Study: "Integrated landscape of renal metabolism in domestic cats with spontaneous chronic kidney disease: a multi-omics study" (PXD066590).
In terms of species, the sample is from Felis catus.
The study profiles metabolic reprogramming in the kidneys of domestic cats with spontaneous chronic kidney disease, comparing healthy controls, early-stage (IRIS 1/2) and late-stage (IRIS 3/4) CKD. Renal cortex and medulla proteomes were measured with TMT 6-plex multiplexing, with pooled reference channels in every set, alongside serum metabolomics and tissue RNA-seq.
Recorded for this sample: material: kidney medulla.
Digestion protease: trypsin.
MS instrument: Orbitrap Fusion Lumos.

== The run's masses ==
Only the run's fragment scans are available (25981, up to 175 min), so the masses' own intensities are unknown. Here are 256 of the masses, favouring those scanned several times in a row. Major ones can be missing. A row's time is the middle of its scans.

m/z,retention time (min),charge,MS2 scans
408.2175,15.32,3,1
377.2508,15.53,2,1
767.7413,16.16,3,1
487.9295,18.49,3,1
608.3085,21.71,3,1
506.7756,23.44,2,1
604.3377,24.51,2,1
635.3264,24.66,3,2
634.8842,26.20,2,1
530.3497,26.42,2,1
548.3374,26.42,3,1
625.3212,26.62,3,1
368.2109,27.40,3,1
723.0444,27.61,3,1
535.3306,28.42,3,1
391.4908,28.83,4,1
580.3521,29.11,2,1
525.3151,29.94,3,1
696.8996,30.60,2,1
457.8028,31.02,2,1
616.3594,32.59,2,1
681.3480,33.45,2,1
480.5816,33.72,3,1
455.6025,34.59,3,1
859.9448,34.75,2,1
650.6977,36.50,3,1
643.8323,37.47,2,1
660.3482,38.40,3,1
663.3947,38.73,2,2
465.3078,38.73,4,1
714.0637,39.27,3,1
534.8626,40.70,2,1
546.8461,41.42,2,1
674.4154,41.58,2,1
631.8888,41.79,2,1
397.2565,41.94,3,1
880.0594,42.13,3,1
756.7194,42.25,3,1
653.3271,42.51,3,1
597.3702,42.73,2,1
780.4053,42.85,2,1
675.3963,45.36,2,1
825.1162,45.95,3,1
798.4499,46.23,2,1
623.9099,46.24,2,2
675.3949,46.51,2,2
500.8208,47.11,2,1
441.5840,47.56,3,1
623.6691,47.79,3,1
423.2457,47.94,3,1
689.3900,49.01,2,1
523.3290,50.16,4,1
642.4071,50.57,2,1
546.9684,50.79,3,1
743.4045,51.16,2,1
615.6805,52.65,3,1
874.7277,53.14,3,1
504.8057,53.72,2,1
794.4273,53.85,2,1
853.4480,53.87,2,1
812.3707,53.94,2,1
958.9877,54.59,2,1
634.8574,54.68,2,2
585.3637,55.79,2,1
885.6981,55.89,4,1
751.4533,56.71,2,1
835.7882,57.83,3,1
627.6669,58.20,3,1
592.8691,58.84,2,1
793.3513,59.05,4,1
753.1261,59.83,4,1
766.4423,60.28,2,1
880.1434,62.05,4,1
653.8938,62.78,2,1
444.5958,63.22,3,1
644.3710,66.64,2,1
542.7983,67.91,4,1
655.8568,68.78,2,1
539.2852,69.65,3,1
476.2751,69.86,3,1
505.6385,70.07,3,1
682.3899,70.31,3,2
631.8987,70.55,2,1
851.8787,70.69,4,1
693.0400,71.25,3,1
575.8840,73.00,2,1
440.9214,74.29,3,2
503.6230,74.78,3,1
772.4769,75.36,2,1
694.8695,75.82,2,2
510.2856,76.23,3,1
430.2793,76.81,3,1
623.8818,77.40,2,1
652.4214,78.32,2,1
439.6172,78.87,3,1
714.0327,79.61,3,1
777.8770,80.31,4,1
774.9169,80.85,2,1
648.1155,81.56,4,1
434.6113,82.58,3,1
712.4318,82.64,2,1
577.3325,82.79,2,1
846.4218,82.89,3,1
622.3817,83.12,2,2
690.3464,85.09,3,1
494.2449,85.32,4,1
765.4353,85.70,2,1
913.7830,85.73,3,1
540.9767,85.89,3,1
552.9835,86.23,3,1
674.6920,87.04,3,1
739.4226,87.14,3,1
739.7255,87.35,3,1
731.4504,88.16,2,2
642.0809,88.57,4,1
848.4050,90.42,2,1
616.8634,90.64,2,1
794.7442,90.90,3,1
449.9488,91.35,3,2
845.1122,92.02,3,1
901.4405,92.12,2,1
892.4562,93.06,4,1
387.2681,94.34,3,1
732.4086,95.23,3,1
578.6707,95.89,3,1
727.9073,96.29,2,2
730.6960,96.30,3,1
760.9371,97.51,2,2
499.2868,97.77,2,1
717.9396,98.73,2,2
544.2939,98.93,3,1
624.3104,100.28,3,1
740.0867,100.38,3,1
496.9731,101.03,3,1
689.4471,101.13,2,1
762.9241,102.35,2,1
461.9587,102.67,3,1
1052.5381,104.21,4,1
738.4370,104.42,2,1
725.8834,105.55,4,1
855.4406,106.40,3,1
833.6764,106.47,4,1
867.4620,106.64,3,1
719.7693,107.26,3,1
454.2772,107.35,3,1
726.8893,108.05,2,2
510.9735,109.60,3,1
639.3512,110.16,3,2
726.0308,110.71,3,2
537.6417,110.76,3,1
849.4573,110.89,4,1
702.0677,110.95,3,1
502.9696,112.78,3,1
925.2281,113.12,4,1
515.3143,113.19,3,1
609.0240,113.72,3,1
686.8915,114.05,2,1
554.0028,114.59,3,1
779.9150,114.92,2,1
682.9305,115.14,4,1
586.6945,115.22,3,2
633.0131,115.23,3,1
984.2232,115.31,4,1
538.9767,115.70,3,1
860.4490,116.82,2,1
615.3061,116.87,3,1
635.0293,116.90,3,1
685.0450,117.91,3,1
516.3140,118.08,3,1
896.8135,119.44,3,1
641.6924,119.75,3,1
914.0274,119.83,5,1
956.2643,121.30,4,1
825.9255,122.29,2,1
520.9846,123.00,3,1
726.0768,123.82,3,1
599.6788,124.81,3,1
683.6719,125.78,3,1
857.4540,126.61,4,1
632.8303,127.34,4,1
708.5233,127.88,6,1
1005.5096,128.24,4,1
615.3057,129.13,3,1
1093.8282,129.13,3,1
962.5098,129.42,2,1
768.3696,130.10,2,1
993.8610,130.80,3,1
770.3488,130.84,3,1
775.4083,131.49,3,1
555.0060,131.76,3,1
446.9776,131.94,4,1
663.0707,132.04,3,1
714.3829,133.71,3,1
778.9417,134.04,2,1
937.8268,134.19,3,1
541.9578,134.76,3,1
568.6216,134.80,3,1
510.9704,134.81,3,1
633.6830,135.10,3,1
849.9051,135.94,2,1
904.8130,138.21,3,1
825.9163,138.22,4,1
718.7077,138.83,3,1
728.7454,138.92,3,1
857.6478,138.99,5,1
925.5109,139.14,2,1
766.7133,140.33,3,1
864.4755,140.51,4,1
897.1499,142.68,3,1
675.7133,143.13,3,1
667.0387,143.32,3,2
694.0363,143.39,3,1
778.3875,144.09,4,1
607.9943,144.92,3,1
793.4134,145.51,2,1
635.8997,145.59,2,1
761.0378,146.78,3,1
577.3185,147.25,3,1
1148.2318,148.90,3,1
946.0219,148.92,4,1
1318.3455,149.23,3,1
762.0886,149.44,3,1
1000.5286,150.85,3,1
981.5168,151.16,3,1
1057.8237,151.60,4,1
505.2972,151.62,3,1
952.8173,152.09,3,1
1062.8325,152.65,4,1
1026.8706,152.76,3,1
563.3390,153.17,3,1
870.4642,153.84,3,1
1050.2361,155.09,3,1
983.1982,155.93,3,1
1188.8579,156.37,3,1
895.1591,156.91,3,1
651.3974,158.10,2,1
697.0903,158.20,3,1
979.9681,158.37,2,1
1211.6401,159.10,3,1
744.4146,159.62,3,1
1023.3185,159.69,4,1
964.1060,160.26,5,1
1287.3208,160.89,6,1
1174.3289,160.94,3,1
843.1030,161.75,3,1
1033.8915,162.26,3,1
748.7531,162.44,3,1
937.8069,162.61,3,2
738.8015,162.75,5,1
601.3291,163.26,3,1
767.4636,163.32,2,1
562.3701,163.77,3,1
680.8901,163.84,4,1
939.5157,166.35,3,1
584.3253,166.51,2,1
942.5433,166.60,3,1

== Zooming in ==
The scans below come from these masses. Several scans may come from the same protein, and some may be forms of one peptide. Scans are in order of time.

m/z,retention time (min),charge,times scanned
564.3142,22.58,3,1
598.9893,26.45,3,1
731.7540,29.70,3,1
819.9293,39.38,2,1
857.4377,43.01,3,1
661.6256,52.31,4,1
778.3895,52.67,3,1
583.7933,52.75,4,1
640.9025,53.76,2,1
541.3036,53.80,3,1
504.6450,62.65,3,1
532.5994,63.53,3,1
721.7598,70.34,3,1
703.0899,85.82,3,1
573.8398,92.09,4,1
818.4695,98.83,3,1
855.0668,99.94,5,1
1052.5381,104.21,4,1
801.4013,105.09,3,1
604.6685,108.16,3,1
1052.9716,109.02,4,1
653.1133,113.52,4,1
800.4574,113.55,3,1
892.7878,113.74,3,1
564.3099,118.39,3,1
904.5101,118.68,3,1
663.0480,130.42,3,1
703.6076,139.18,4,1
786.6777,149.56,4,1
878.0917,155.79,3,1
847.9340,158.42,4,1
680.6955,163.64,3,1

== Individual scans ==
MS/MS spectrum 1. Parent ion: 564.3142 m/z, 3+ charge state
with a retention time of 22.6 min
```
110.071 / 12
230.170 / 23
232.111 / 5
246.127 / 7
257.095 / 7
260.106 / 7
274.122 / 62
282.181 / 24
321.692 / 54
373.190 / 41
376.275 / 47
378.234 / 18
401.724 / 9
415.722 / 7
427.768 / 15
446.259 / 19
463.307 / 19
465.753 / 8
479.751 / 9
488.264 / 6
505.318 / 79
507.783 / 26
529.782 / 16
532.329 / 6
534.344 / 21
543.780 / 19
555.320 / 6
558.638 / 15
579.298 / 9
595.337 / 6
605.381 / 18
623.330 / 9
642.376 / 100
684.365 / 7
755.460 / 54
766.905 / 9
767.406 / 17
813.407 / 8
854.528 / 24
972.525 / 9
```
Ions assigned: 376.275 y1, 230.170 intact tag, 534.344 y3, 463.307 y2, 543.780 b6 2+, 605.381 y4, 558.638 precursor-NH3 3+, 579.298 b7 2+, 972.525 y7-H2O, 479.751 b5 2+, 813.407 b4-NH3, 684.365 b3-NH3, 415.722 b4 2+, 555.320 b2-NH3
Candidate sequences:
* [+229.1629]-RWEEQQAASK[+229.1629] (99%)
Protein: Glucosidase 2 subunit beta (PRKCSH, A0ABI7ZR54)

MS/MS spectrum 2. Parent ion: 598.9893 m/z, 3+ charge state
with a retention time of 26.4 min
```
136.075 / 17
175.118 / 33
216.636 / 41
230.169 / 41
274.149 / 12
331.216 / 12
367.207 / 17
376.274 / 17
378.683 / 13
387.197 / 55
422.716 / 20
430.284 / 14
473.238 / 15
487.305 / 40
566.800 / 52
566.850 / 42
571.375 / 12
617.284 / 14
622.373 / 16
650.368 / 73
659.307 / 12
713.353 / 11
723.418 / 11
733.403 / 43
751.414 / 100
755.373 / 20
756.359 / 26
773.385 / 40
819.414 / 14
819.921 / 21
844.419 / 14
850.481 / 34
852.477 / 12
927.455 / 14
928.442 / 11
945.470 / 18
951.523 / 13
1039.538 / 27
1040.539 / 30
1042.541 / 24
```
Ions assigned: 751.414 b5, 650.368 b4, 387.197 y6 2+, 733.403 b5-H2O, 230.169 intact tag, 216.636 y3 2+, 487.305 b3, 773.385 y6, 850.481 b6, 175.118 y1, 756.359 y6-NH3, 755.373 y6-H2O, 422.716 y7 2+, 945.470 y8, 136.075 imm(Y), 622.373 a4, 473.238 y8 2+, 844.419 y7, 927.455 y8-H2O, 430.284 b2, 378.683 y6-NH3 2+, 951.523 b7, 659.307 y5-NH3, 331.216 b1, 274.149 y4 2+, 723.418 a5, 928.442 y8-NH3
Candidate sequences:
* [+229.1629]-TVGYTVTAPEDTRR (98%)
Protein: Phosphomannomutase (PMM2, A0ABI7WP65)

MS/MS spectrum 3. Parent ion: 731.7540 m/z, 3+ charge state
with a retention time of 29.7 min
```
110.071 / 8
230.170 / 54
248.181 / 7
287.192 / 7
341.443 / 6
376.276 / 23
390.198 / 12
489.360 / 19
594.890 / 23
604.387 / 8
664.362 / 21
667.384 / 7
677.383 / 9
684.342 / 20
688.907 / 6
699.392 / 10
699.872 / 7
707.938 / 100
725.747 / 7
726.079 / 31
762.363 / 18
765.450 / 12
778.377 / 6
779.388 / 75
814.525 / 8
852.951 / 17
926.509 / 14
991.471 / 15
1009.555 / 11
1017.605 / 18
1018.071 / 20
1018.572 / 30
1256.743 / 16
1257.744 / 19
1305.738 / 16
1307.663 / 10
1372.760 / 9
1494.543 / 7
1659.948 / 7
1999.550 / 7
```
Ions assigned: 707.938 y8 2+, 779.388 b4, 230.170 intact tag, 726.079 precursor-NH3 3+, 594.890 y6 2+, 376.276 y1, 664.362 b3, 489.360 y2, 762.363 b4-NH3, 852.951 b10 2+, 926.509 int(PEVQK[+229.1629]D), 390.198 b4 2+, 765.450 y9 2+, 604.387 y3, 725.747 precursor-H2O 3+
Candidate sequences:
* [+229.1629]-RYDDPEVQK[+229.1629]DIK[+229.1629] (99%)
Protein: Stress-70 protein, mitochondrial (HSPA9, A0ABI7Z9Y6)

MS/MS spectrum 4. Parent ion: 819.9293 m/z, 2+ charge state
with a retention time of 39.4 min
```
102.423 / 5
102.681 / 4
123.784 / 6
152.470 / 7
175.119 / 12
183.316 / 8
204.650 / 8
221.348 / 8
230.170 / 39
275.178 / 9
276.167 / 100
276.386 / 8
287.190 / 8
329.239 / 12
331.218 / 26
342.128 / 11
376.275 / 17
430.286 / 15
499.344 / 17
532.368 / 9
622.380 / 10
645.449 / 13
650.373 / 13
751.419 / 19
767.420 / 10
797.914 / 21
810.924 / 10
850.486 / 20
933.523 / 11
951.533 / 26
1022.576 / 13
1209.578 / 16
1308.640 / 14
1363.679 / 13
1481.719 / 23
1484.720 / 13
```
Against scan 2, this peptide measures about 156.10 Da lighter. The peaks in common include that scan's b1, b2, b4, b5, b6, b7 and y1.
Ions assigned: 276.167 y2, 230.170 intact tag, 331.218 b1, 951.533 b7, 850.486 b6, 751.419 b5, 1209.578 y11, 430.286 b2, 1308.640 y12, 1022.576 b8, 650.373 b4, 175.119 y1, 342.128 int(PED), 933.523 b7-H2O, 622.380 a4, 810.924 precursor-H2O 2+
Candidate sequences:
* [+229.1629]-TVGYTVTAPEDTR (99%)
Protein: Phosphomannomutase (PMM2, A0ABI7WP65)

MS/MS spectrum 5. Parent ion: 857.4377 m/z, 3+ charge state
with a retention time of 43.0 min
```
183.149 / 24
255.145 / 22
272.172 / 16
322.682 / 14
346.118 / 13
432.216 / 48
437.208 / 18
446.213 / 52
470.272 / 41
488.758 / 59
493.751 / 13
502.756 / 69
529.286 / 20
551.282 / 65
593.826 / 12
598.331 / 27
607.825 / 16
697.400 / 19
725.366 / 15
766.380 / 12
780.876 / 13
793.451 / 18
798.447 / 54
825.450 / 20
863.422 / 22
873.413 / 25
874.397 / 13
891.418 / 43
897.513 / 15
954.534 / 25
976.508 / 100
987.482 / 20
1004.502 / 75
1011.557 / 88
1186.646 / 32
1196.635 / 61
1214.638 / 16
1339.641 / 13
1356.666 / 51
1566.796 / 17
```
Ions assigned: 976.508 a6, 1011.557 y10, 1004.502 b6, 502.756 b6 2+, 551.282 b7 2+, 1196.635 y12, 798.447 y7, 446.213 b5 2+, 1356.666 y13, 891.418 b5, 470.272 y4, 1186.646 a8, 598.331 y5, 873.413 b5-H2O, 954.534 y9, 255.145 y2-NH3, 863.422 a5, 987.482 b6-NH3, 697.400 y6, 437.208 b5-H2O 2+, 1566.796 y15, 1214.638 b8, 272.172 y2, 607.825 b8 2+, 897.513 y8, 322.682 b3 2+, 346.118 int(C[+57.0215]GQ), 1339.641 y13-NH3, 874.397 b5-NH3, 493.751 b6-H2O 2+
Candidate sequences:
* [+229.1629]-REEC[+57.0215]SIPIC[+57.0215]GQGGVTVQPTPR (99%)
Protein: Prothrombin (F2, A0ABI7XSQ2)

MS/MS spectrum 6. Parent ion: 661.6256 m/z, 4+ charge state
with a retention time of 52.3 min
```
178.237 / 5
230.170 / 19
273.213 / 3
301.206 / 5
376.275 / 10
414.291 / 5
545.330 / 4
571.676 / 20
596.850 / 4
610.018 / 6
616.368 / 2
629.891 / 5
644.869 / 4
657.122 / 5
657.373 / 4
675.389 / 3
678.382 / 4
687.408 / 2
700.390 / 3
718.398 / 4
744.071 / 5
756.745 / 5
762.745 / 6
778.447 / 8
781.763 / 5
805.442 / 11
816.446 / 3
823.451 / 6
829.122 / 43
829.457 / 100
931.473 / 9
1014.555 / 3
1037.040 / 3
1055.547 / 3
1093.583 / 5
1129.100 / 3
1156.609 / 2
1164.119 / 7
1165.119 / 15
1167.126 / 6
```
Ions assigned: 571.676 y8 3+, 230.170 intact tag, 376.275 y1, 931.473 b7, 610.018 y9 3+, 756.745 b14 3+, 414.291 b2, 781.763 y14 3+, 657.122 precursor-H2O 4+, 301.206 b1, 744.071 y13 3+, 657.373 precursor-NH3 4+, 678.382 y7 2+, 545.330 b3, 644.869 b8 2+, 718.398 b13 3+, 596.850 y6 2+, 816.446 b6, 675.389 b12 3+, 1014.555 y11 2+, 700.390 y12 3+, 273.213 a1, 687.408 b5, 616.368 b4
Candidate sequences:
* [+229.1629]-ALMAAEDK[+229.1629]YSQK[+229.1629]EDK[+229.1629] (99%)
Protein: Tropomyosin 1 (TPM1, A0ABI7YX75)

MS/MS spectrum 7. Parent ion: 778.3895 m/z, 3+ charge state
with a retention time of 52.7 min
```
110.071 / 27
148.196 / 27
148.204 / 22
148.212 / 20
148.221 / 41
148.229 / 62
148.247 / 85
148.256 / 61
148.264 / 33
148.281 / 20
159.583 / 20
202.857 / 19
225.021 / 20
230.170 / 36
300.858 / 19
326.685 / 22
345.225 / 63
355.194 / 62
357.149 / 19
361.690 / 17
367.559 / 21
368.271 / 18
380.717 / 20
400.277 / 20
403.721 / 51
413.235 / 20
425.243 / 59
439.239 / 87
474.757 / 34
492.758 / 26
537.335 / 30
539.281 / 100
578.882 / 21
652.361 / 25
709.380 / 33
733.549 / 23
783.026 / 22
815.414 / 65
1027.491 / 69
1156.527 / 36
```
Ions assigned: 539.281 b9 2+, 439.239 b7 2+, 1027.491 y9, 815.414 y7, 345.225 y3, 355.194 b5 2+, 403.721 b6 2+, 230.170 intact tag, 1156.527 y10, 474.757 b8 2+, 709.380 b5, 537.335 b3, 110.071 imm(H), 652.361 b4, 326.685 b4 2+, 400.277 b2
Candidate sequences:
* [+229.1629]-VAHDGPAAEVEPDHAFDGLR as its M+1 isotope (99%)
Protein: Plectin (PYGM, A0ABI7VTX6)

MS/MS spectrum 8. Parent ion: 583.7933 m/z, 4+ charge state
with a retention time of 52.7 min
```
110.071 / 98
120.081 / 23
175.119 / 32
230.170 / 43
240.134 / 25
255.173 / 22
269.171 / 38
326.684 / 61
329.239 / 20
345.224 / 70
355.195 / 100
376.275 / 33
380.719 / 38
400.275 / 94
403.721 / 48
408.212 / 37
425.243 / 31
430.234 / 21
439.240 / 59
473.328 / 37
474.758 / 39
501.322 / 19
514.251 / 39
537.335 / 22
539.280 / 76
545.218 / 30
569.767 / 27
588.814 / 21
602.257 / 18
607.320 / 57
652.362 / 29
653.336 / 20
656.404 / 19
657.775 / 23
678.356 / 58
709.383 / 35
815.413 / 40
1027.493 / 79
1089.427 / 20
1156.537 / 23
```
Ions assigned: 355.195 b5 2+, 110.071 imm(H), 400.275 b2, 1027.493 y9, 539.280 b9 2+, 345.224 y3, 326.684 b4 2+, 439.240 b7 2+, 678.356 y6, 607.320 y5, 403.721 b6 2+, 230.170 intact tag, 815.413 y7, 474.758 b8 2+, 514.251 y9 2+, 269.171 b3 2+, 408.212 y7 2+, 709.383 b5, 175.119 y1, 652.362 b4, 569.767 y10-H2O 2+, 240.134 int(PAA), 1156.537 y10, 120.081 imm(F), 537.335 b3, 430.234 b7-H2O 2+, 588.814 b10 2+, 653.336 b11 2+, 329.239 b1
Candidate sequences:
* [+229.1629]-VAHDGPAAEVEPDHAFDGLR (99%)
Protein: Plectin (PYGM, A0ABI7VTX6)

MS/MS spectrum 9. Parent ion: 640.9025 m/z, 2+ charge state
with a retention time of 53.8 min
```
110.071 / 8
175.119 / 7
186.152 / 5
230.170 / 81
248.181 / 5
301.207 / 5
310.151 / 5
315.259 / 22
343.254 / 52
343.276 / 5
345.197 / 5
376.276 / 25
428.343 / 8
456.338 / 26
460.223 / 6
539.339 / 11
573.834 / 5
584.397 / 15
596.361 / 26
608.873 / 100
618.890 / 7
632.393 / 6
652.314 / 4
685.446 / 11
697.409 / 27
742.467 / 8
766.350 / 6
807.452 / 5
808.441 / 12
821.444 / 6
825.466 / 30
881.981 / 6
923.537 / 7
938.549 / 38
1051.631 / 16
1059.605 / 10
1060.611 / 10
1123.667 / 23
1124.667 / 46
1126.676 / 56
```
Ions assigned: 230.170 intact tag, 343.254 b1, 938.549 y6, 825.466 y5, 697.409 y4, 456.338 b2, 596.361 y3, 376.276 y1, 315.259 a1, 584.397 b3, 808.441 y5-NH3, 539.339 y2, 685.446 b4, 742.467 b5, 428.343 a2, 632.393 precursor-NH3 2+, 807.452 y5-H2O
Candidate sequences:
* [+229.1629]-LIQTGYK[+229.1629] (99%)
Protein: Prothrombin (F2, A0ABI7XSQ2)

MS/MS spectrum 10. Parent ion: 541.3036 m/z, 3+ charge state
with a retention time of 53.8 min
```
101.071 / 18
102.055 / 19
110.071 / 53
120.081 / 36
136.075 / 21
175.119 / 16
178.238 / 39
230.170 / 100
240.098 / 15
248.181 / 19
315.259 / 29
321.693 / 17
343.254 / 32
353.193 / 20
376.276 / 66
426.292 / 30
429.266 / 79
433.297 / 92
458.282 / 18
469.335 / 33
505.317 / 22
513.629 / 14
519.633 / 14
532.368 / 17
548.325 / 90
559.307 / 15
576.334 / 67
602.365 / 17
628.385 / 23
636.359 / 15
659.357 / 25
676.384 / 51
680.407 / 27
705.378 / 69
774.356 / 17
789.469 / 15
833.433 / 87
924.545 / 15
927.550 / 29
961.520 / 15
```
Ions assigned: 230.170 intact tag, 433.297 y2, 548.325 y3, 833.433 b5, 429.266 b2, 705.378 b4, 576.334 b3, 376.276 y1, 676.384 y4, 120.081 imm(F), 659.357 y4-NH3, 102.055 imm(E), 101.071 imm(Q), 789.469 y5, 559.307 b3-NH3
Candidate sequences:
* [+229.1629]-AQFEQLQDGK[+229.1629] (99%)
Protein: Plectin (PYGM, A0ABI7VTX6)

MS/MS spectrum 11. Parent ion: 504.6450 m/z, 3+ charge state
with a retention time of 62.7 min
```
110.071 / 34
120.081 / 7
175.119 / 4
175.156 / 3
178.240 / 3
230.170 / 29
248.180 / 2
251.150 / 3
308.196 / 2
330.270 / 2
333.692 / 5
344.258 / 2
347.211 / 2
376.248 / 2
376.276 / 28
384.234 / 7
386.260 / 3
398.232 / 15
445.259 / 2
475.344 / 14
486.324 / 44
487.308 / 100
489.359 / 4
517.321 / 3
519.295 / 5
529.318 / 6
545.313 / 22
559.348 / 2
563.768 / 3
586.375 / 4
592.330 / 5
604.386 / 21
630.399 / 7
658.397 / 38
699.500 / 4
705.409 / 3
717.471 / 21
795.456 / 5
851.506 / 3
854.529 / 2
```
Ions assigned: 658.397 b4, 110.071 imm(H), 230.170 intact tag, 376.276 y1, 545.313 b3, 604.386 y3, 717.471 y4, 398.232 b5 2+, 475.344 y2, 630.399 a4, 519.295 b7 2+, 795.456 b5, 586.375 y3-H2O, 251.150 int(LH), 517.321 a3, 854.529 y5
Candidate sequences:
* [+229.1629]-VSELHLEVK[+229.1629] (99%)
Protein: Protein kinase C and casein kinase substrate in neurons 2 (PACSIN2, A0ABI7Y6R8)

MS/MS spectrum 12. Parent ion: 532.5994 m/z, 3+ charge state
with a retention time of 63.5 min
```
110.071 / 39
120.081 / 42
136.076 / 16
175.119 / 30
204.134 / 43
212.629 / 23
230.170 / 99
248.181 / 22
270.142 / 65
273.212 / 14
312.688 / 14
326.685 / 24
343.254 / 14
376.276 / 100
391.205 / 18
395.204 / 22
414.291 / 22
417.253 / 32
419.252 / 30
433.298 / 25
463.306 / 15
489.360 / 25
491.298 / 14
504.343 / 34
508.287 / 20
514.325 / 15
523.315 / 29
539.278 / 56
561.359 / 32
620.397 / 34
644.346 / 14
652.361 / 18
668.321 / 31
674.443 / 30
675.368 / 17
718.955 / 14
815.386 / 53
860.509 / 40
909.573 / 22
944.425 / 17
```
Ions assigned: 230.170 intact tag, 270.142 b3 2+, 539.278 b3, 815.386 y6, 120.081 imm(F), 110.071 imm(H), 668.321 y5, 175.119 y1, 326.685 b4 2+, 212.629 b2 2+, 395.204 y3, 508.287 y4, 652.361 b4, 391.205 b5 2+, 944.425 y7, 136.076 imm(Y)
Candidate sequences:
* [+229.1629]-GHDLEFC[+57.0215]LYGR (99%)
Protein: VPS10 domain-containing protein (SORT1, A0ABI7ZTF2)

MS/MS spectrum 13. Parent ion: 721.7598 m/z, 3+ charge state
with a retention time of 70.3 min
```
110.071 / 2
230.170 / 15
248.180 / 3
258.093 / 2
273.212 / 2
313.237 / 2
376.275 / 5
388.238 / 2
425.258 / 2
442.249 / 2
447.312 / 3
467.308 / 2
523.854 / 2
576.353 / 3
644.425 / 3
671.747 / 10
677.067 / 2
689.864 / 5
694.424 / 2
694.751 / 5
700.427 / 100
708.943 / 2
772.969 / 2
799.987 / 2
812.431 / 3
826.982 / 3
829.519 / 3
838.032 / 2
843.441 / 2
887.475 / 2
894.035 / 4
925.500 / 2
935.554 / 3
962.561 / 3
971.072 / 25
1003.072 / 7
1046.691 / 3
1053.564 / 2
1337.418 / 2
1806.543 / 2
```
Ions assigned: 700.427 y8-NH3 2+, 230.170 intact tag, 376.275 y1, 894.035 y11 2+, 576.353 y3, 812.431 b5-CH4SO, 644.425 y7 2+, 447.312 y2, 829.519 y10 2+, 1046.691 y5, 523.854 y5 2+, 442.249 b2-CH4SO, 708.943 y8 2+, 467.308 y4 2+, 772.969 y9 2+
Candidate sequences:
* [+229.1629]-M[+15.9949]EIQEIQLK[+229.1629]EAK[+229.1629] (50%)
* [+229.1629]-M[+15.9949]ELQEIQLK[+229.1629]EAK[+229.1629] (50%)
Protein: Tropomyosin 1 (TPM1, A0ABI7YX75)

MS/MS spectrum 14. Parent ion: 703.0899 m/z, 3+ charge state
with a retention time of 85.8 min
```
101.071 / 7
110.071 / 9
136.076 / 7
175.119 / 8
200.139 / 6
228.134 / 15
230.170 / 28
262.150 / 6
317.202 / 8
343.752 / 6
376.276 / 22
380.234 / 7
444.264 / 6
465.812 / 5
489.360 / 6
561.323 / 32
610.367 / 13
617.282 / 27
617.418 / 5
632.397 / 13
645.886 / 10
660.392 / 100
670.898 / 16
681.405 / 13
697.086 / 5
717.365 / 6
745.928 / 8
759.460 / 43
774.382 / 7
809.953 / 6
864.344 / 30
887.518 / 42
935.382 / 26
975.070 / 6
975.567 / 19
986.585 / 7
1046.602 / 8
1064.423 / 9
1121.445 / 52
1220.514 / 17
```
Ions assigned: 230.170 intact tag, 376.276 y1, 681.405 b9 2+, 610.367 b7 2+, 645.886 b8 2+, 745.928 b10 2+, 1046.602 y8, 101.071 imm(Q), 809.953 b11 2+, 489.360 y2, 343.752 b2 2+, 465.812 b4 2+, 617.418 y3, 697.086 precursor-H2O 3+
Candidate sequences:
* [+229.1629]-VK[+229.1629]PFMTGAAEQIK[+229.1629] (99%)
Protein: Translationally-controlled tumor protein (TPT1, A0ABI7ZQR2)
Apparently also in the isolation window: [+229.1629]-SPFVVQVGEAC[+57.0215]SPNAC[+57.0215]R (3+, m/z 703.01): 175.119 y1, 561.323 b3, 617.282 y5, 660.392 b4, 759.460 b5, 864.344 y7, 887.518 b6, 935.382 y8, 986.585 b7, 1064.423 y9, 1121.445 y10, 1220.514 y11

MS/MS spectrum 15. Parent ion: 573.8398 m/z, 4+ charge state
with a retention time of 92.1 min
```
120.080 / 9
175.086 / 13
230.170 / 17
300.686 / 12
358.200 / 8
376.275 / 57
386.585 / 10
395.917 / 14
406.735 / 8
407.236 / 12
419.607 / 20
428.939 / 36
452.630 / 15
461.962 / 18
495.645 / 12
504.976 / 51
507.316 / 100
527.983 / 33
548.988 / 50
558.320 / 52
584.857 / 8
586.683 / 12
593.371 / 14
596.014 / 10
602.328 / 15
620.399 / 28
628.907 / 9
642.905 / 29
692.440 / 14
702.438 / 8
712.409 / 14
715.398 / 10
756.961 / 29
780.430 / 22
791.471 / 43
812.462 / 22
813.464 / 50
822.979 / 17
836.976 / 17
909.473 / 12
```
Ions assigned: 507.316 y2, 376.275 y1, 558.320 b10 3+, 504.976 b9 3+, 428.939 b7 3+, 642.905 b7 2+, 756.961 b9 2+, 620.399 y3, 780.430 y4, 461.962 b8 3+, 230.170 intact tag, 836.976 b10 2+, 692.440 b8 2+, 593.371 b6 2+, 395.917 b6 3+, 909.473 y5, 300.686 b3 2+, 715.398 b4, 596.014 b11 3+, 584.857 b6-NH3 2+, 358.200 b4 2+
Candidate sequences:
* [+229.1629]-RVDDK[+229.1629]LVVEC[+57.0215]IMK[+229.1629] (99%)
Protein: Cytosolic fatty-acid binding proteins domain-containing protein (FABP4, A0ABI7W7X0)

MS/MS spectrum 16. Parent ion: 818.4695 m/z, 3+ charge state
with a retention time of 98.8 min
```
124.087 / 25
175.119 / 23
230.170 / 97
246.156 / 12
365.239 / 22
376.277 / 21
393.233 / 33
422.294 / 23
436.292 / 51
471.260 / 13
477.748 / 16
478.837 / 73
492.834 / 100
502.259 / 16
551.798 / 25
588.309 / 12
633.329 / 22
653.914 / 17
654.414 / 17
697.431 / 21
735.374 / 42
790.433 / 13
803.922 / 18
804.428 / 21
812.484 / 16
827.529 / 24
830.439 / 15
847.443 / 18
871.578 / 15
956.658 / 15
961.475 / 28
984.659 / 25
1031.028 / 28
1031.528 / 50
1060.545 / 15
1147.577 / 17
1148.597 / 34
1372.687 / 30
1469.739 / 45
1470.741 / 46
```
Ions assigned: 492.834 b5 2+, 230.170 intact tag, 436.292 b4 2+, 1470.741 y13 M+1, 1469.739 y13, 735.374 y13 2+, 1372.687 y12, 961.475 y8, 984.659 b5, 175.119 y1, 697.431 b9 2+, 654.414 b8 2+ M+1, 653.914 b8 2+, 1147.577 y10, 812.484 b11 2+, 1060.545 y9, 871.578 b4, 830.439 y7, 246.156 y2, 588.309 y5
Candidate sequences:
* [+229.1629]-GINK[+229.1629]LPPQSVMIEEVNAR (99%)
Protein: Dimethylaniline monooxygenase [N-oxide-forming] (FMO1, A0ABI7WAA9)

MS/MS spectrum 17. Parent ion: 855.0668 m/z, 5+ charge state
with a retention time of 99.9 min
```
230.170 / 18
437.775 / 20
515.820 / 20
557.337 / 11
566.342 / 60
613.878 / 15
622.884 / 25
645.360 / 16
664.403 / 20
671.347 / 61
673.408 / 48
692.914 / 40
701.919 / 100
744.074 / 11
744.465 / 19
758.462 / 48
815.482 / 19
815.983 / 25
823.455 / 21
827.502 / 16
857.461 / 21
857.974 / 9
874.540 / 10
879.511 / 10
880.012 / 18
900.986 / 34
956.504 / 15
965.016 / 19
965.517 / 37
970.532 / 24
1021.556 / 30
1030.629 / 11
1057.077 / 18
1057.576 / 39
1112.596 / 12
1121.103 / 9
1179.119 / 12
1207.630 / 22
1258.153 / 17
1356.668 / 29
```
Ions assigned: 701.919 b10 2+, 671.347 y6, 566.342 b7 2+, 673.408 b9 2+, 758.462 b11 2+, 692.914 b10-H2O 2+, 1057.576 y18 2+ M+1, 965.517 y16 2+ M+1, 900.986 y15 2+, 1021.556 y17 2+, 1356.668 y13, 815.983 b12 2+ M+1, 622.884 b8 2+, 970.532 y9, 515.820 b6 2+, 664.403 b9-H2O 2+, 437.775 b4 2+, 965.016 y16 2+, 815.482 b12 2+, 1057.077 y18 2+, 230.170 intact tag, 880.012 b13 2+ M+1, 613.878 b8-H2O 2+, 956.504 y16-NH3 2+, 1112.596 y19-NH3 2+, 557.337 b7-H2O 2+, 1030.629 b6, 879.511 b13 2+, 874.540 b4, 1121.103 y19 2+
Candidate sequences:
* [+229.1629]-K[+229.1629]ATDGVTLTGINQTGDQALQSK[+229.1629]PSSDLSVPSNPTR (99%)
Protein: Protein kinase C and casein kinase substrate in neurons 2 (PACSIN2, A0ABI7Y6R8)

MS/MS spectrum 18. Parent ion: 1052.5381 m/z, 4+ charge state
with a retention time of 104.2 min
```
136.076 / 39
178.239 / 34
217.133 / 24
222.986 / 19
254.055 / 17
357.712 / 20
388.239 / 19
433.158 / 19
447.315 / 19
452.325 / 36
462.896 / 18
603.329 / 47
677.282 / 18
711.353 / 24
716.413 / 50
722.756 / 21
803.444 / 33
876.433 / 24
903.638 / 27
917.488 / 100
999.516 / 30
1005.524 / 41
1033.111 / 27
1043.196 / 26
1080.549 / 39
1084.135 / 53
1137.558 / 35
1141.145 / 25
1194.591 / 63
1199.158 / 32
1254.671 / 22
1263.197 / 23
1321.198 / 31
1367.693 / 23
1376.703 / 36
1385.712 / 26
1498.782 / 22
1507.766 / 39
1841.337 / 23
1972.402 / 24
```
Ions assigned: 917.488 b7, 1194.591 b9, 716.413 b5, 603.329 b4, 136.076 imm(Y), 1080.549 b8, 452.325 y4 2+, 1376.703 y19-NH3 2+, 803.444 b6, 1033.111 y13 2+, 903.638 y4, 1043.196 y22 3+, 1141.145 y15 2+, 1254.671 y17-NH3 2+, 722.756 y14 3+, 388.239 b2, 447.315 y2
Candidate sequences:
* [+229.1629]-SAQSLSNYNPFEDEDDTGSTVSEK[+229.1629]EDVK[+229.1629]AK[+229.1629] (90%)
Protein: Protein kinase C and casein kinase substrate in neurons 2 (PACSIN2, A0ABI7Y6R8)

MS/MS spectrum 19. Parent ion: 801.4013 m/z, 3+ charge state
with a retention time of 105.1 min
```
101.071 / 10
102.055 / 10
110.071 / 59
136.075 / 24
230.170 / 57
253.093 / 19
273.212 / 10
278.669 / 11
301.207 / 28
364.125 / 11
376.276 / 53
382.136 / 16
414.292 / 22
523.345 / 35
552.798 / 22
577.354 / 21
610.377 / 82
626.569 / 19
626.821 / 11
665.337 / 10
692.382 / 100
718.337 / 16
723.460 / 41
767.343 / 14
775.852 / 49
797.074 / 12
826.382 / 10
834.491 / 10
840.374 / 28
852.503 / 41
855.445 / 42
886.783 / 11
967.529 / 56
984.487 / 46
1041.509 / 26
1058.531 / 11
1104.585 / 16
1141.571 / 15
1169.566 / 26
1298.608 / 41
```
Ions assigned: 692.382 b4, 610.377 y3, 110.071 imm(H), 230.170 intact tag, 967.529 y6, 376.276 y1, 775.852 b11 2+, 984.487 b6, 855.445 b5, 723.460 y4, 852.503 y5, 1298.608 b9, 523.345 y2, 840.374 b12 2+, 301.207 b1, 1169.566 b8, 1041.509 b7, 136.075 imm(Y), 414.292 b2, 552.798 y7 2+, 577.354 b3, 253.093 int(HD), 1104.585 y7, 382.136 int(EHD), 718.337 b10 2+, 1141.571 a8, 767.343 b11-NH3 2+, 364.125 int(EHD-H2O), 102.055 imm(E), 273.212 a1, 101.071 imm(Q), 834.491 y5-H2O
Candidate sequences:
* [+229.1629]-ALYDYEGQEHDELSFK[+229.1629] (99%)
Protein: Protein kinase C and casein kinase substrate in neurons 2 (PACSIN2, A0ABI7Y6R8)

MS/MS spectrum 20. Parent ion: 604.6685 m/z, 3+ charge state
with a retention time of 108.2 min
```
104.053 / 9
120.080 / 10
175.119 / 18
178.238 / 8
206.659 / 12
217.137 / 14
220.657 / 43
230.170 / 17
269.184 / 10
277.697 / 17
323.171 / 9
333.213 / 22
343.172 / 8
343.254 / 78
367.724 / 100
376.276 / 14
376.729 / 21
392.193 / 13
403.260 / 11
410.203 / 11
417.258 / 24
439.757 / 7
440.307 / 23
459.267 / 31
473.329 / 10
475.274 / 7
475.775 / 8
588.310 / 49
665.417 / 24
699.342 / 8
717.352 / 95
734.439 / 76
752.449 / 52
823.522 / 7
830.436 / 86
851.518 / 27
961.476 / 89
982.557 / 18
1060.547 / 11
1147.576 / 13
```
Compared with scan 16, the neutral mass is about 641.40 Da lighter. Recurring here: that scan's y1, y5, y7, y8, y9 and y10. Moved by the same mass: that scan's b5 to 343.254 (b1 here).
Ions assigned: 717.352 y6, 961.476 y8, 830.436 y7, 343.254 b1, 734.439 b5-H2O, 752.449 b5, 588.310 y5, 459.267 y4, 851.518 b6, 665.417 b4, 440.307 b2, 175.119 y1, 982.557 b7, 230.170 intact tag, 1147.576 y10, 1060.547 y9, 410.203 int(PPQS), 323.171 int(PPQ), 104.053 imm(M), 699.342 y6-H2O, 343.172 y3-NH3, 823.522 a6
Candidate sequences:
* [+229.1629]-LPPQSVMIEEVNAR (99%)
Protein: Dimethylaniline monooxygenase [N-oxide-forming] (FMO1, A0ABI7WAA9)

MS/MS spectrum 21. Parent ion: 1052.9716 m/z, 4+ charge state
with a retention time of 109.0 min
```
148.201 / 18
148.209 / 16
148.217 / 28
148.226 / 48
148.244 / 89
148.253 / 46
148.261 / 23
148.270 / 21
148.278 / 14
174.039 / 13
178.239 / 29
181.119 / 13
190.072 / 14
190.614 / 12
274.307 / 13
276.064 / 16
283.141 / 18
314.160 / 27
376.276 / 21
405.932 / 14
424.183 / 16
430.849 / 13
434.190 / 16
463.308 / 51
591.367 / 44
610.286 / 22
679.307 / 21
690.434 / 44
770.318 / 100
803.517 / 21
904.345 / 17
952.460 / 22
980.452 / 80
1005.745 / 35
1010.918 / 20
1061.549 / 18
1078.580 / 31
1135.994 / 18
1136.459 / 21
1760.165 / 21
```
Ions assigned: 770.318 b4, 980.452 b6, 463.308 y2, 591.367 y3, 690.434 y4, 1078.580 y7, 610.286 b3, 952.460 a6, 803.517 y5, 376.276 y1, 1010.918 b15 2+, 1135.994 b17 2+, 283.141 int(PNA), 1061.549 y7-NH3, 276.064 int(C[+57.0215]D)
Candidate sequences:
* [+229.1629]-YGC[+57.0215]C[+57.0215]PIPNAVC[+57.0215]C[+57.0215]SDHLHC[+57.0215]C[+57.0215]PQDTVC[+57.0215]DLVQSK[+229.1629] (90%)
Protein: G-protein coupled receptors family 2 profile 1 domain-containing protein (GRN, A0ABI7ZKN1)

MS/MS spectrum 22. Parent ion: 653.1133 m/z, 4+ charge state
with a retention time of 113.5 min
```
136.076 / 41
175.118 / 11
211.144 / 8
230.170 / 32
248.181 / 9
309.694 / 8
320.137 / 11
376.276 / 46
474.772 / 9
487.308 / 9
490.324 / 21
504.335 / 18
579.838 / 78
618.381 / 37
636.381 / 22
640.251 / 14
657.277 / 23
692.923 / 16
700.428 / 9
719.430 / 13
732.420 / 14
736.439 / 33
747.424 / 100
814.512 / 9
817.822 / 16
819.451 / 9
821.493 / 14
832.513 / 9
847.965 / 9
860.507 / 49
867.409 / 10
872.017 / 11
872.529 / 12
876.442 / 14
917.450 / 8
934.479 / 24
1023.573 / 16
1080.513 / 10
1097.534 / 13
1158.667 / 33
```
Ions assigned: 579.838 y8 2+, 1158.667 y8, 736.439 y11 2+, 230.170 intact tag, 657.277 b5, 636.381 y9 2+, 692.923 y10 2+, 640.251 b5-NH3, 821.493 y13 2+, 320.137 b5-H2O 2+, 175.118 y1, 872.017 y14 2+, 867.409 b7, 474.772 y6 2+
Candidate sequences:
* QC[+57.0215]RPDPLTGLSLLPLSEK[+229.1629]EAR (90%)
Protein: Plectin (PYGM, A0ABI7VTX6)

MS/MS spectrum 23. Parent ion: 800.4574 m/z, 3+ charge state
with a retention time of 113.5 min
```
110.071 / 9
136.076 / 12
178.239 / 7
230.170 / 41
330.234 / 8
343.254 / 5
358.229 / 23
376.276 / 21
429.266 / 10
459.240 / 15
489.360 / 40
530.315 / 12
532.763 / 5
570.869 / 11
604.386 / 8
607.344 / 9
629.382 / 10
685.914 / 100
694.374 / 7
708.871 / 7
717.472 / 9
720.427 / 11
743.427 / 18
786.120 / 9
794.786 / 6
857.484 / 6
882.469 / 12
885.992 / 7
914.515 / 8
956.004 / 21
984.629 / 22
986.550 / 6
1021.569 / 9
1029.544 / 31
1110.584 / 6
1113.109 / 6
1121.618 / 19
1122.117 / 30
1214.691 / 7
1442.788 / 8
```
Ions assigned: 685.914 y10 2+, 230.170 intact tag, 489.360 y2, 1029.544 b8, 358.229 b1, 984.629 y7, 376.276 y1, 956.004 b16 2+, 743.427 y11 2+, 530.315 b3, 570.869 y8 2+, 629.382 b4, 429.266 b2, 1021.569 y17 2+, 717.472 y4, 330.234 a1, 604.386 y3, 914.515 b7, 885.992 y14 2+, 794.786 precursor-NH3 3+, 857.484 y13 2+
Candidate sequences:
* [+229.1629]-QATVGDIN[+0.9840]TERPGLLDLK[+229.1629] (99%)
Protein: Acyl-CoA-binding protein (REEP5, A0ABI7WN12)

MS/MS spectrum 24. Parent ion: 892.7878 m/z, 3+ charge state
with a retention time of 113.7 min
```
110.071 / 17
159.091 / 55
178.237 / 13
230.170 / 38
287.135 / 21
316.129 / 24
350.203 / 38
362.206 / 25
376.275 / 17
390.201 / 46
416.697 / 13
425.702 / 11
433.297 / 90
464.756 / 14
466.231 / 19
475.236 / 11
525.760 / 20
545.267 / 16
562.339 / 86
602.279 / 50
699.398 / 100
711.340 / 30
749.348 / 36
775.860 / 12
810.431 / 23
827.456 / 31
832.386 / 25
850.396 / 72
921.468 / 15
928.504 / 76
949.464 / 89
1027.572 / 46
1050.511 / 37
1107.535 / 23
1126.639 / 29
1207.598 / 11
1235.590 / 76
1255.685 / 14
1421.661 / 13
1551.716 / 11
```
Ions assigned: 699.398 y4, 433.297 y2, 949.464 b6, 562.339 y3, 1235.590 b9, 928.504 y6, 850.396 b5, 159.091 imm(W), 602.279 b3, 390.201 b1, 1027.572 y7, 350.203 y4 2+, 230.170 intact tag, 1050.511 b7, 749.348 b4, 827.456 y5, 1126.639 y8, 832.386 b5-H2O, 362.206 a1, 316.129 int(WE), 810.431 y5-NH3, 1107.535 b8, 287.135 int(TGQ), 376.275 y1, 110.071 imm(H), 921.468 a6, 1255.685 y9, 464.756 y6 2+, 1421.661 b10, 1207.598 a9
Candidate sequences:
* [+229.1629]-C[+57.0215]PDFTVTGQWEVVTQHEGK[+229.1629] (99%)
Protein: Dimethylaniline monooxygenase [N-oxide-forming] (FMO1, A0ABI7WAA9)

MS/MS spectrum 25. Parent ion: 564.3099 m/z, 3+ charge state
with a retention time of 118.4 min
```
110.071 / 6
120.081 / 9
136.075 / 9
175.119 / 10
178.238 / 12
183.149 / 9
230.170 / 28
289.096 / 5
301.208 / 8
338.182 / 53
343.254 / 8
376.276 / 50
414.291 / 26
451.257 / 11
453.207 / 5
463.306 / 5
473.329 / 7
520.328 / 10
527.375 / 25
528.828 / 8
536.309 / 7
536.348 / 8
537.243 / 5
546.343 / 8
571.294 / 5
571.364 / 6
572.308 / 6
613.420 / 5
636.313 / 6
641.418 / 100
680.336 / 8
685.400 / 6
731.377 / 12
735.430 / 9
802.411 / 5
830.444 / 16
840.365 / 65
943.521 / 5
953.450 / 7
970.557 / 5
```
Ions assigned: 641.418 b4, 840.365 y6, 338.182 y2, 230.170 intact tag, 414.291 b2, 527.375 b3, 175.119 y1, 136.075 imm(Y), 301.208 b1, 680.336 y5, 953.450 y7, 453.207 y3, 289.096 int(C[+57.0215]Q), 613.420 a4
Candidate sequences:
* [+229.1629]-AILNPLC[+57.0215]QVDYR (99%)
Protein: Protein transport protein SEC23 (SEC23B, A0ABI7VWI9)

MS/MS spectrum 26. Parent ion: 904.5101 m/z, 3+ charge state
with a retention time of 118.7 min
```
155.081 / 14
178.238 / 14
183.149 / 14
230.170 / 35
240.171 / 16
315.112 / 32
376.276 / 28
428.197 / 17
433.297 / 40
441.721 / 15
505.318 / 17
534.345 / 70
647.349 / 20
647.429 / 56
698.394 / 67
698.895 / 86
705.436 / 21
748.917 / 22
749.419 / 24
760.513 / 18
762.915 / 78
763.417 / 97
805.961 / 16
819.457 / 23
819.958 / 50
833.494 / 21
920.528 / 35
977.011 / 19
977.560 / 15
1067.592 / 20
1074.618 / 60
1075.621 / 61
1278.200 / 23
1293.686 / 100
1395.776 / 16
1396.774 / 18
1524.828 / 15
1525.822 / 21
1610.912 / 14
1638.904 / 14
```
Ions assigned: 763.417 b11 2+ M+1, 698.895 b10 2+ M+1, 762.915 b11 2+, 534.345 y3, 698.394 b10 2+, 1075.621 y8 M+1, 1074.618 y8, 647.429 y4, 433.297 y2, 230.170 intact tag, 315.112 int(PGC[+57.0215]), 376.276 y1, 819.457 b12 2+, 1525.822 b11 M+1, 1396.774 b10 M+1, 760.513 y5, 428.197 int(LPGC[+57.0215]), 1395.776 b10, 1524.828 b11, 977.560 y7
Candidate sequences:
* [+229.1629]-TQLREPVLNDELPGC[+57.0215]IITGK[+229.1629] (99%)
Protein: Dimethylaniline monooxygenase [N-oxide-forming] (FMO1, A0ABI7WAA9)

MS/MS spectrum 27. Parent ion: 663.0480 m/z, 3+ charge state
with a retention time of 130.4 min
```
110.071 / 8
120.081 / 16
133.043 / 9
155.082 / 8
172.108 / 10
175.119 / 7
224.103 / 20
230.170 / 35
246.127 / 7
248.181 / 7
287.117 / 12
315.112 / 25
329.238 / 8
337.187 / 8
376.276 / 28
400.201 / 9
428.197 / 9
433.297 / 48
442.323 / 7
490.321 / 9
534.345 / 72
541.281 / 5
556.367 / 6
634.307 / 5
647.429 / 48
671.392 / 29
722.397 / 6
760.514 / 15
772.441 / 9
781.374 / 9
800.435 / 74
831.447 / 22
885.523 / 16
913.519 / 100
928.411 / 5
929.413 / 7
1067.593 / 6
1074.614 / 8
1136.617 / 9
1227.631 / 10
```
Compared with scan 26, this peptide measures about 724.39 Da lighter. The peaks in common include that scan's y1, y2, y3, y4, y5 and y8. Shifted by that mass: that scan's b10 to 671.392 (b4 here), b11 to 800.435 (b5 here).
Ions assigned: 913.519 b6, 800.435 b5, 534.345 y3, 433.297 y2, 647.429 y4, 230.170 intact tag, 671.392 b4, 376.276 y1, 315.112 int(PGC[+57.0215]), 885.523 a6, 760.514 y5, 1227.631 b9, 428.197 int(LPGC[+57.0215]), 133.043 imm(C(cam)), 772.441 a5, 1074.614 y8, 155.082 int(PG), 329.238 b1, 442.323 b2, 1067.593 b8, 556.367 b3, 541.281 int(PGC[+57.0215]II)
Candidate sequences:
* [+229.1629]-VLNDELPGC[+57.0215]IITGK[+229.1629] (99%)
Protein: Dimethylaniline monooxygenase [N-oxide-forming] (FMO1, A0ABI7WAA9)

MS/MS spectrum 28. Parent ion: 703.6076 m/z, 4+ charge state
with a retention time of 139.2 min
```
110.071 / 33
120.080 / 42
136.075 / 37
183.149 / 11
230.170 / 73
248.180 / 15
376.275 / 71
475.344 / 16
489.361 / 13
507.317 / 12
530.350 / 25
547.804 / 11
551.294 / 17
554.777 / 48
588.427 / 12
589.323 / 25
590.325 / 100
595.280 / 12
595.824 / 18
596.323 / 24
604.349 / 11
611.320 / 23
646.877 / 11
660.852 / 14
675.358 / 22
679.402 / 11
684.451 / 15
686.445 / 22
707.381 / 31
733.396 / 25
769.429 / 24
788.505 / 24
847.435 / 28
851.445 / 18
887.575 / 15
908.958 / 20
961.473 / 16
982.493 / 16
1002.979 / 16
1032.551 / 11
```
Ions assigned: 230.170 intact tag, 120.080 imm(F), 136.075 imm(Y), 707.381 y7, 847.435 b6, 733.396 b5, 908.958 y14 2+, 851.445 y13 2+, 551.294 y5, 1002.979 b13 2+, 982.493 y15 2+, 646.877 y10 2+, 604.349 b4
Candidate sequences:
* [+229.1629]-LSSSENFDDYMK[+229.1629]EVGVGFATR as its M+1 isotope (90%)
Protein: Cytosolic fatty-acid binding proteins domain-containing protein (FABP4, A0ABI7W7X0)

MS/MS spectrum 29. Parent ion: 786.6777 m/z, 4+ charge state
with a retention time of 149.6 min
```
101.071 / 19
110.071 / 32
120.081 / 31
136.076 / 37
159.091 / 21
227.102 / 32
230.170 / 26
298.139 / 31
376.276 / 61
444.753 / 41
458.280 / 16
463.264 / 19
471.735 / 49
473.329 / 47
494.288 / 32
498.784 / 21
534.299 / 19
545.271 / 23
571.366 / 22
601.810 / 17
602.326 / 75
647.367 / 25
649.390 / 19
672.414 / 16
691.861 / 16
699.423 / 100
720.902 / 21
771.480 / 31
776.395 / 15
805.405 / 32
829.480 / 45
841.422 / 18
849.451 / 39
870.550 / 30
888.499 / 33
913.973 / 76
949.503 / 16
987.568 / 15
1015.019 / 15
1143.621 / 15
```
Ions assigned: 699.423 b4, 602.326 y6, 110.071 imm(H), 298.139 int(PEA), 230.170 intact tag, 571.366 b3, 101.071 imm(Q), 458.280 b2, 776.395 y16 2+
Candidate sequences:
* [+229.1629]-DLLQPEAAVALLEAQAGTGHVIDPATSAR (60%)
Protein: Plectin (PYGM, A0ABI7VTX6), if the peptide is right

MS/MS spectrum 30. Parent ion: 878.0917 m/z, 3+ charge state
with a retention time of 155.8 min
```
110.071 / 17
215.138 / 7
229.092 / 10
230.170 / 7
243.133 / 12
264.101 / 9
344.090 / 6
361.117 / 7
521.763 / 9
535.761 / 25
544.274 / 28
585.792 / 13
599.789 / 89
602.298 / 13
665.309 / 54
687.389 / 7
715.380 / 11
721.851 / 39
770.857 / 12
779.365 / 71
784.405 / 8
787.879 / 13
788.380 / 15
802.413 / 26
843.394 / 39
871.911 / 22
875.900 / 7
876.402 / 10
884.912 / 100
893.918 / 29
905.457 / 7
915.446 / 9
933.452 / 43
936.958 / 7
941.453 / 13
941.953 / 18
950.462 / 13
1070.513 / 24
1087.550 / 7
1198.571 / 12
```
Ions assigned: 884.912 b13-H2O 2+, 599.789 b8 2+, 779.365 b11 2+, 665.309 b9 2+, 933.452 b6, 721.851 b10 2+, 843.394 b12 2+, 893.918 b13 2+, 802.413 b5, 535.761 b7 2+, 1070.513 b7, 941.953 b14-NH3 2+, 110.071 imm(H), 950.462 b14 2+, 941.453 b14-H2O 2+, 602.298 b3, 1198.571 b8, 243.133 int(LE), 770.857 b11-NH3 2+, 715.380 b4, 229.092 int(NN), 264.101 y2, 915.446 b6-H2O, 784.405 b5-H2O, 361.117 y3-NH3, 230.170 intact tag, 687.389 a4, 215.138 int(TL), 905.457 a6
Candidate sequences:
* [+229.1629]-EENLSMHQMLDQTLLELNNM (99%)
Protein: Tropomyosin 1 (TPM1, A0ABI7YX75)

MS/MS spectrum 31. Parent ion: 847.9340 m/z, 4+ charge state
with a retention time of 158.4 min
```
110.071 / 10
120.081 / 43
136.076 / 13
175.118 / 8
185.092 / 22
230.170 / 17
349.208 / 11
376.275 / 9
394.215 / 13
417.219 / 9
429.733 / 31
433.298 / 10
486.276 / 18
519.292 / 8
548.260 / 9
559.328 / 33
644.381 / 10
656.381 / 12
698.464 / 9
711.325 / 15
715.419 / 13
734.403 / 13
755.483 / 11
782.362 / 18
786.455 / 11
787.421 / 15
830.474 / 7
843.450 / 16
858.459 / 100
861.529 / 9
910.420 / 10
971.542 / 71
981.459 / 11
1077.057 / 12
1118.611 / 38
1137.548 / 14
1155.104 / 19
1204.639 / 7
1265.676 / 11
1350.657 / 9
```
Ions assigned: 1155.104 b20 2+, 782.362 y6, 230.170 intact tag, 711.325 y5, 1137.548 y10, 715.419 b5, 136.076 imm(Y), 1077.057 b18 2+, 786.455 b6, 981.459 y8, 644.381 b4, 110.071 imm(H), 910.420 y7, 417.219 y3, 548.260 y4, 1350.657 y12, 175.118 y1, 1204.639 b21 2+
Candidate sequences:
* [+229.1629]-EAITAATC[+57.0215]LTEALVDHLNVGVAQAYMNQR (99%)
Protein: Biogenesis of lysosome-related organelles complex 1 subunit 1 (A0ABI7ZDP3)

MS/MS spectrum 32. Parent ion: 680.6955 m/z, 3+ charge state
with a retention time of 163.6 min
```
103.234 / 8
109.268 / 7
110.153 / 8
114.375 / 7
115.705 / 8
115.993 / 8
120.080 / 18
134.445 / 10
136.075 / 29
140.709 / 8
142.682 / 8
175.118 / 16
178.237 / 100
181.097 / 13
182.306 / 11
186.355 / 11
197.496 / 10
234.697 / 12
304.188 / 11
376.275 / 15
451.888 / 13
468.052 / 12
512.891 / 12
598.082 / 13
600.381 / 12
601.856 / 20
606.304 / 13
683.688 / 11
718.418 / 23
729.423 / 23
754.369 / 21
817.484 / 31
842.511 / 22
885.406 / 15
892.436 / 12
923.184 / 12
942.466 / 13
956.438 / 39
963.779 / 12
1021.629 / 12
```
Ions assigned: 956.438 b6, 729.423 y6, 842.511 y7, 754.369 b4, 120.080 imm(F), 175.118 y1, 885.406 b5, 600.381 y5, 892.436 b6-CH4SO
Candidate sequences:
* [+229.1629]-M[+15.9949]FETMAIEIEQLLAR (98%)
Protein: Golgi SNAP receptor complex member 1 (GOSR1, A0ABI8A7Y7)

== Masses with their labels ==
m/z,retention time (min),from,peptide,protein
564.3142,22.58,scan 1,[+229.1629]-RWEEQQAASK[+229.1629],PRKCSH
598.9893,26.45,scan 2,[+229.1629]-TVGYTVTAPEDTRR,PMM2
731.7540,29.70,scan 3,[+229.1629]-RYDDPEVQK[+229.1629]DIK[+229.1629],HSPA9
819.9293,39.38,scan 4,[+229.1629]-TVGYTVTAPEDTR,PMM2
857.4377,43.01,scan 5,[+229.1629]-REEC[+57.0215]SIPIC[+57.0215]GQGGVTVQPTPR,Prothrombin (A0ABI7XSQ2)
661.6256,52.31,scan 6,[+229.1629]-ALMAAEDK[+229.1629]YSQK[+229.1629]EDK[+229.1629],TPM1
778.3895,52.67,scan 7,[+229.1629]-VAHDGPAAEVEPDHAFDGLR as its M+1 isotope,PYGM
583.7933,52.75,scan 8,[+229.1629]-VAHDGPAAEVEPDHAFDGLR,PYGM
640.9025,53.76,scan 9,[+229.1629]-LIQTGYK[+229.1629],Prothrombin (A0ABI7XSQ2)
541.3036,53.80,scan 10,[+229.1629]-AQFEQLQDGK[+229.1629],PYGM
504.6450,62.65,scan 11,[+229.1629]-VSELHLEVK[+229.1629],PACSIN2
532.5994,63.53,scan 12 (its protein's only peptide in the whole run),[+229.1629]-GHDLEFC[+57.0215]LYGR,SORT1 (rests on one peptide)
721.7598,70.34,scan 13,[+229.1629]-M[+15.9949]EIQEIQLK[+229.1629]EAK[+229.1629] (I or L uncertain),TPM1
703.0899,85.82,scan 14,[+229.1629]-VK[+229.1629]PFMTGAAEQIK[+229.1629],TPT1
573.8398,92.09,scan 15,[+229.1629]-RVDDK[+229.1629]LVVEC[+57.0215]IMK[+229.1629],FABP4
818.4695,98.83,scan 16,[+229.1629]-GINK[+229.1629]LPPQSVMIEEVNAR,FMO1
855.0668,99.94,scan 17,[+229.1629]-K[+229.1629]ATDGVTLTGINQTGDQALQSK[+229.1629]PSSDLSVPSNPTR,PACSIN2
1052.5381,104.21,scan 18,[+229.1629]-SAQSLSNYNPFEDEDDTGSTVSEK[+229.1629]EDVK[+229.1629]AK[+229.1629],PACSIN2
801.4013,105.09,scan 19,[+229.1629]-ALYDYEGQEHDELSFK[+229.1629],PACSIN2
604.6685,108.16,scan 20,[+229.1629]-LPPQSVMIEEVNAR,FMO1
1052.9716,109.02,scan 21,[+229.1629]-YGC[+57.0215]C[+57.0215]PIPNAVC[+57.0215]C[+57.0215]SDHLHC[+57.0215]C[+57.0215]PQDTVC[+57.0215]DLVQSK[+229.1629],GRN
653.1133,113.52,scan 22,QC[+57.0215]RPDPLTGLSLLPLSEK[+229.1629]EAR,PYGM
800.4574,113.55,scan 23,[+229.1629]-QATVGDIN[+0.9840]TERPGLLDLK[+229.1629],REEP5
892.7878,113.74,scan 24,[+229.1629]-C[+57.0215]PDFTVTGQWEVVTQHEGK[+229.1629],FMO1
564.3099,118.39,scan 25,[+229.1629]-AILNPLC[+57.0215]QVDYR,SEC23B
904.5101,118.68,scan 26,[+229.1629]-TQLREPVLNDELPGC[+57.0215]IITGK[+229.1629],FMO1
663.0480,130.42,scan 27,[+229.1629]-VLNDELPGC[+57.0215]IITGK[+229.1629],FMO1
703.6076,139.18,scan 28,[+229.1629]-LSSSENFDDYMK[+229.1629]EVGVGFATR as its M+1 isotope,FABP4
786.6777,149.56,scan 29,[+229.1629]-DLLQPEAAVALLEAQAGTGHVIDPATSAR (uncertain),"PYGM, if the peptide is right"
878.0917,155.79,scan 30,[+229.1629]-EENLSMHQMLDQTLLELNNM,TPM1
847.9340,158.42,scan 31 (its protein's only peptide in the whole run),[+229.1629]-EAITAATC[+57.0215]LTEALVDHLNVGVAQAYMNQR,Biogenesis of lysosome-related organelles complex 1 subunit 1 (A0ABI7ZDP3) (rests on one peptide)
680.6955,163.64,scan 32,[+229.1629]-M[+15.9949]FETMAIEIEQLLAR,GOSR1

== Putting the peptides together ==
- Scans 2 and 4: 2 peptides of Phosphomannomutase (PMM2, A0ABI7WP65). These scans cover residues 226-239 of its 246 residues.
- Scans 5 and 9: 2 peptides of Prothrombin (F2, A0ABI7XSQ2). These scans cover residues 179-199 and 492-498 of its 622 residues.
- Scans 6, 13 and 30: 3 peptides of Tropomyosin 1 (TPM1, A0ABI7YX75). These scans cover residues 183-194, 248-262 and 307-326 of its 326 residues.
- Scans 7, 8, 10 and 22: 3 peptides of Plectin (PYGM, A0ABI7VTX6). These scans cover residues 3017-3036, 3584-3604 and 3712-3721 of its 4933 residues. Scan 29 may belong here too.
- Scans 11, 17, 18 and 19: 4 peptides of Protein kinase C and casein kinase substrate in neurons 2 (PACSIN2, A0ABI7Y6R8). These scans cover residues 148-156, 374-438 and 488-503 of its 541 residues.
- Scans 15 and 28: 2 peptides of Cytosolic fatty-acid binding proteins domain-containing protein (FABP4, A0ABI7W7X0). These scans cover residues 11-31 and 109-121 of its 132 residues.
- Scans 16, 20, 24, 26 and 27: 5 peptides of Dimethylaniline monooxygenase [N-oxide-forming] (FMO1, A0ABI7WAA9). These scans cover residues 116-134, 277-296 and 395-412 of its 532 residues.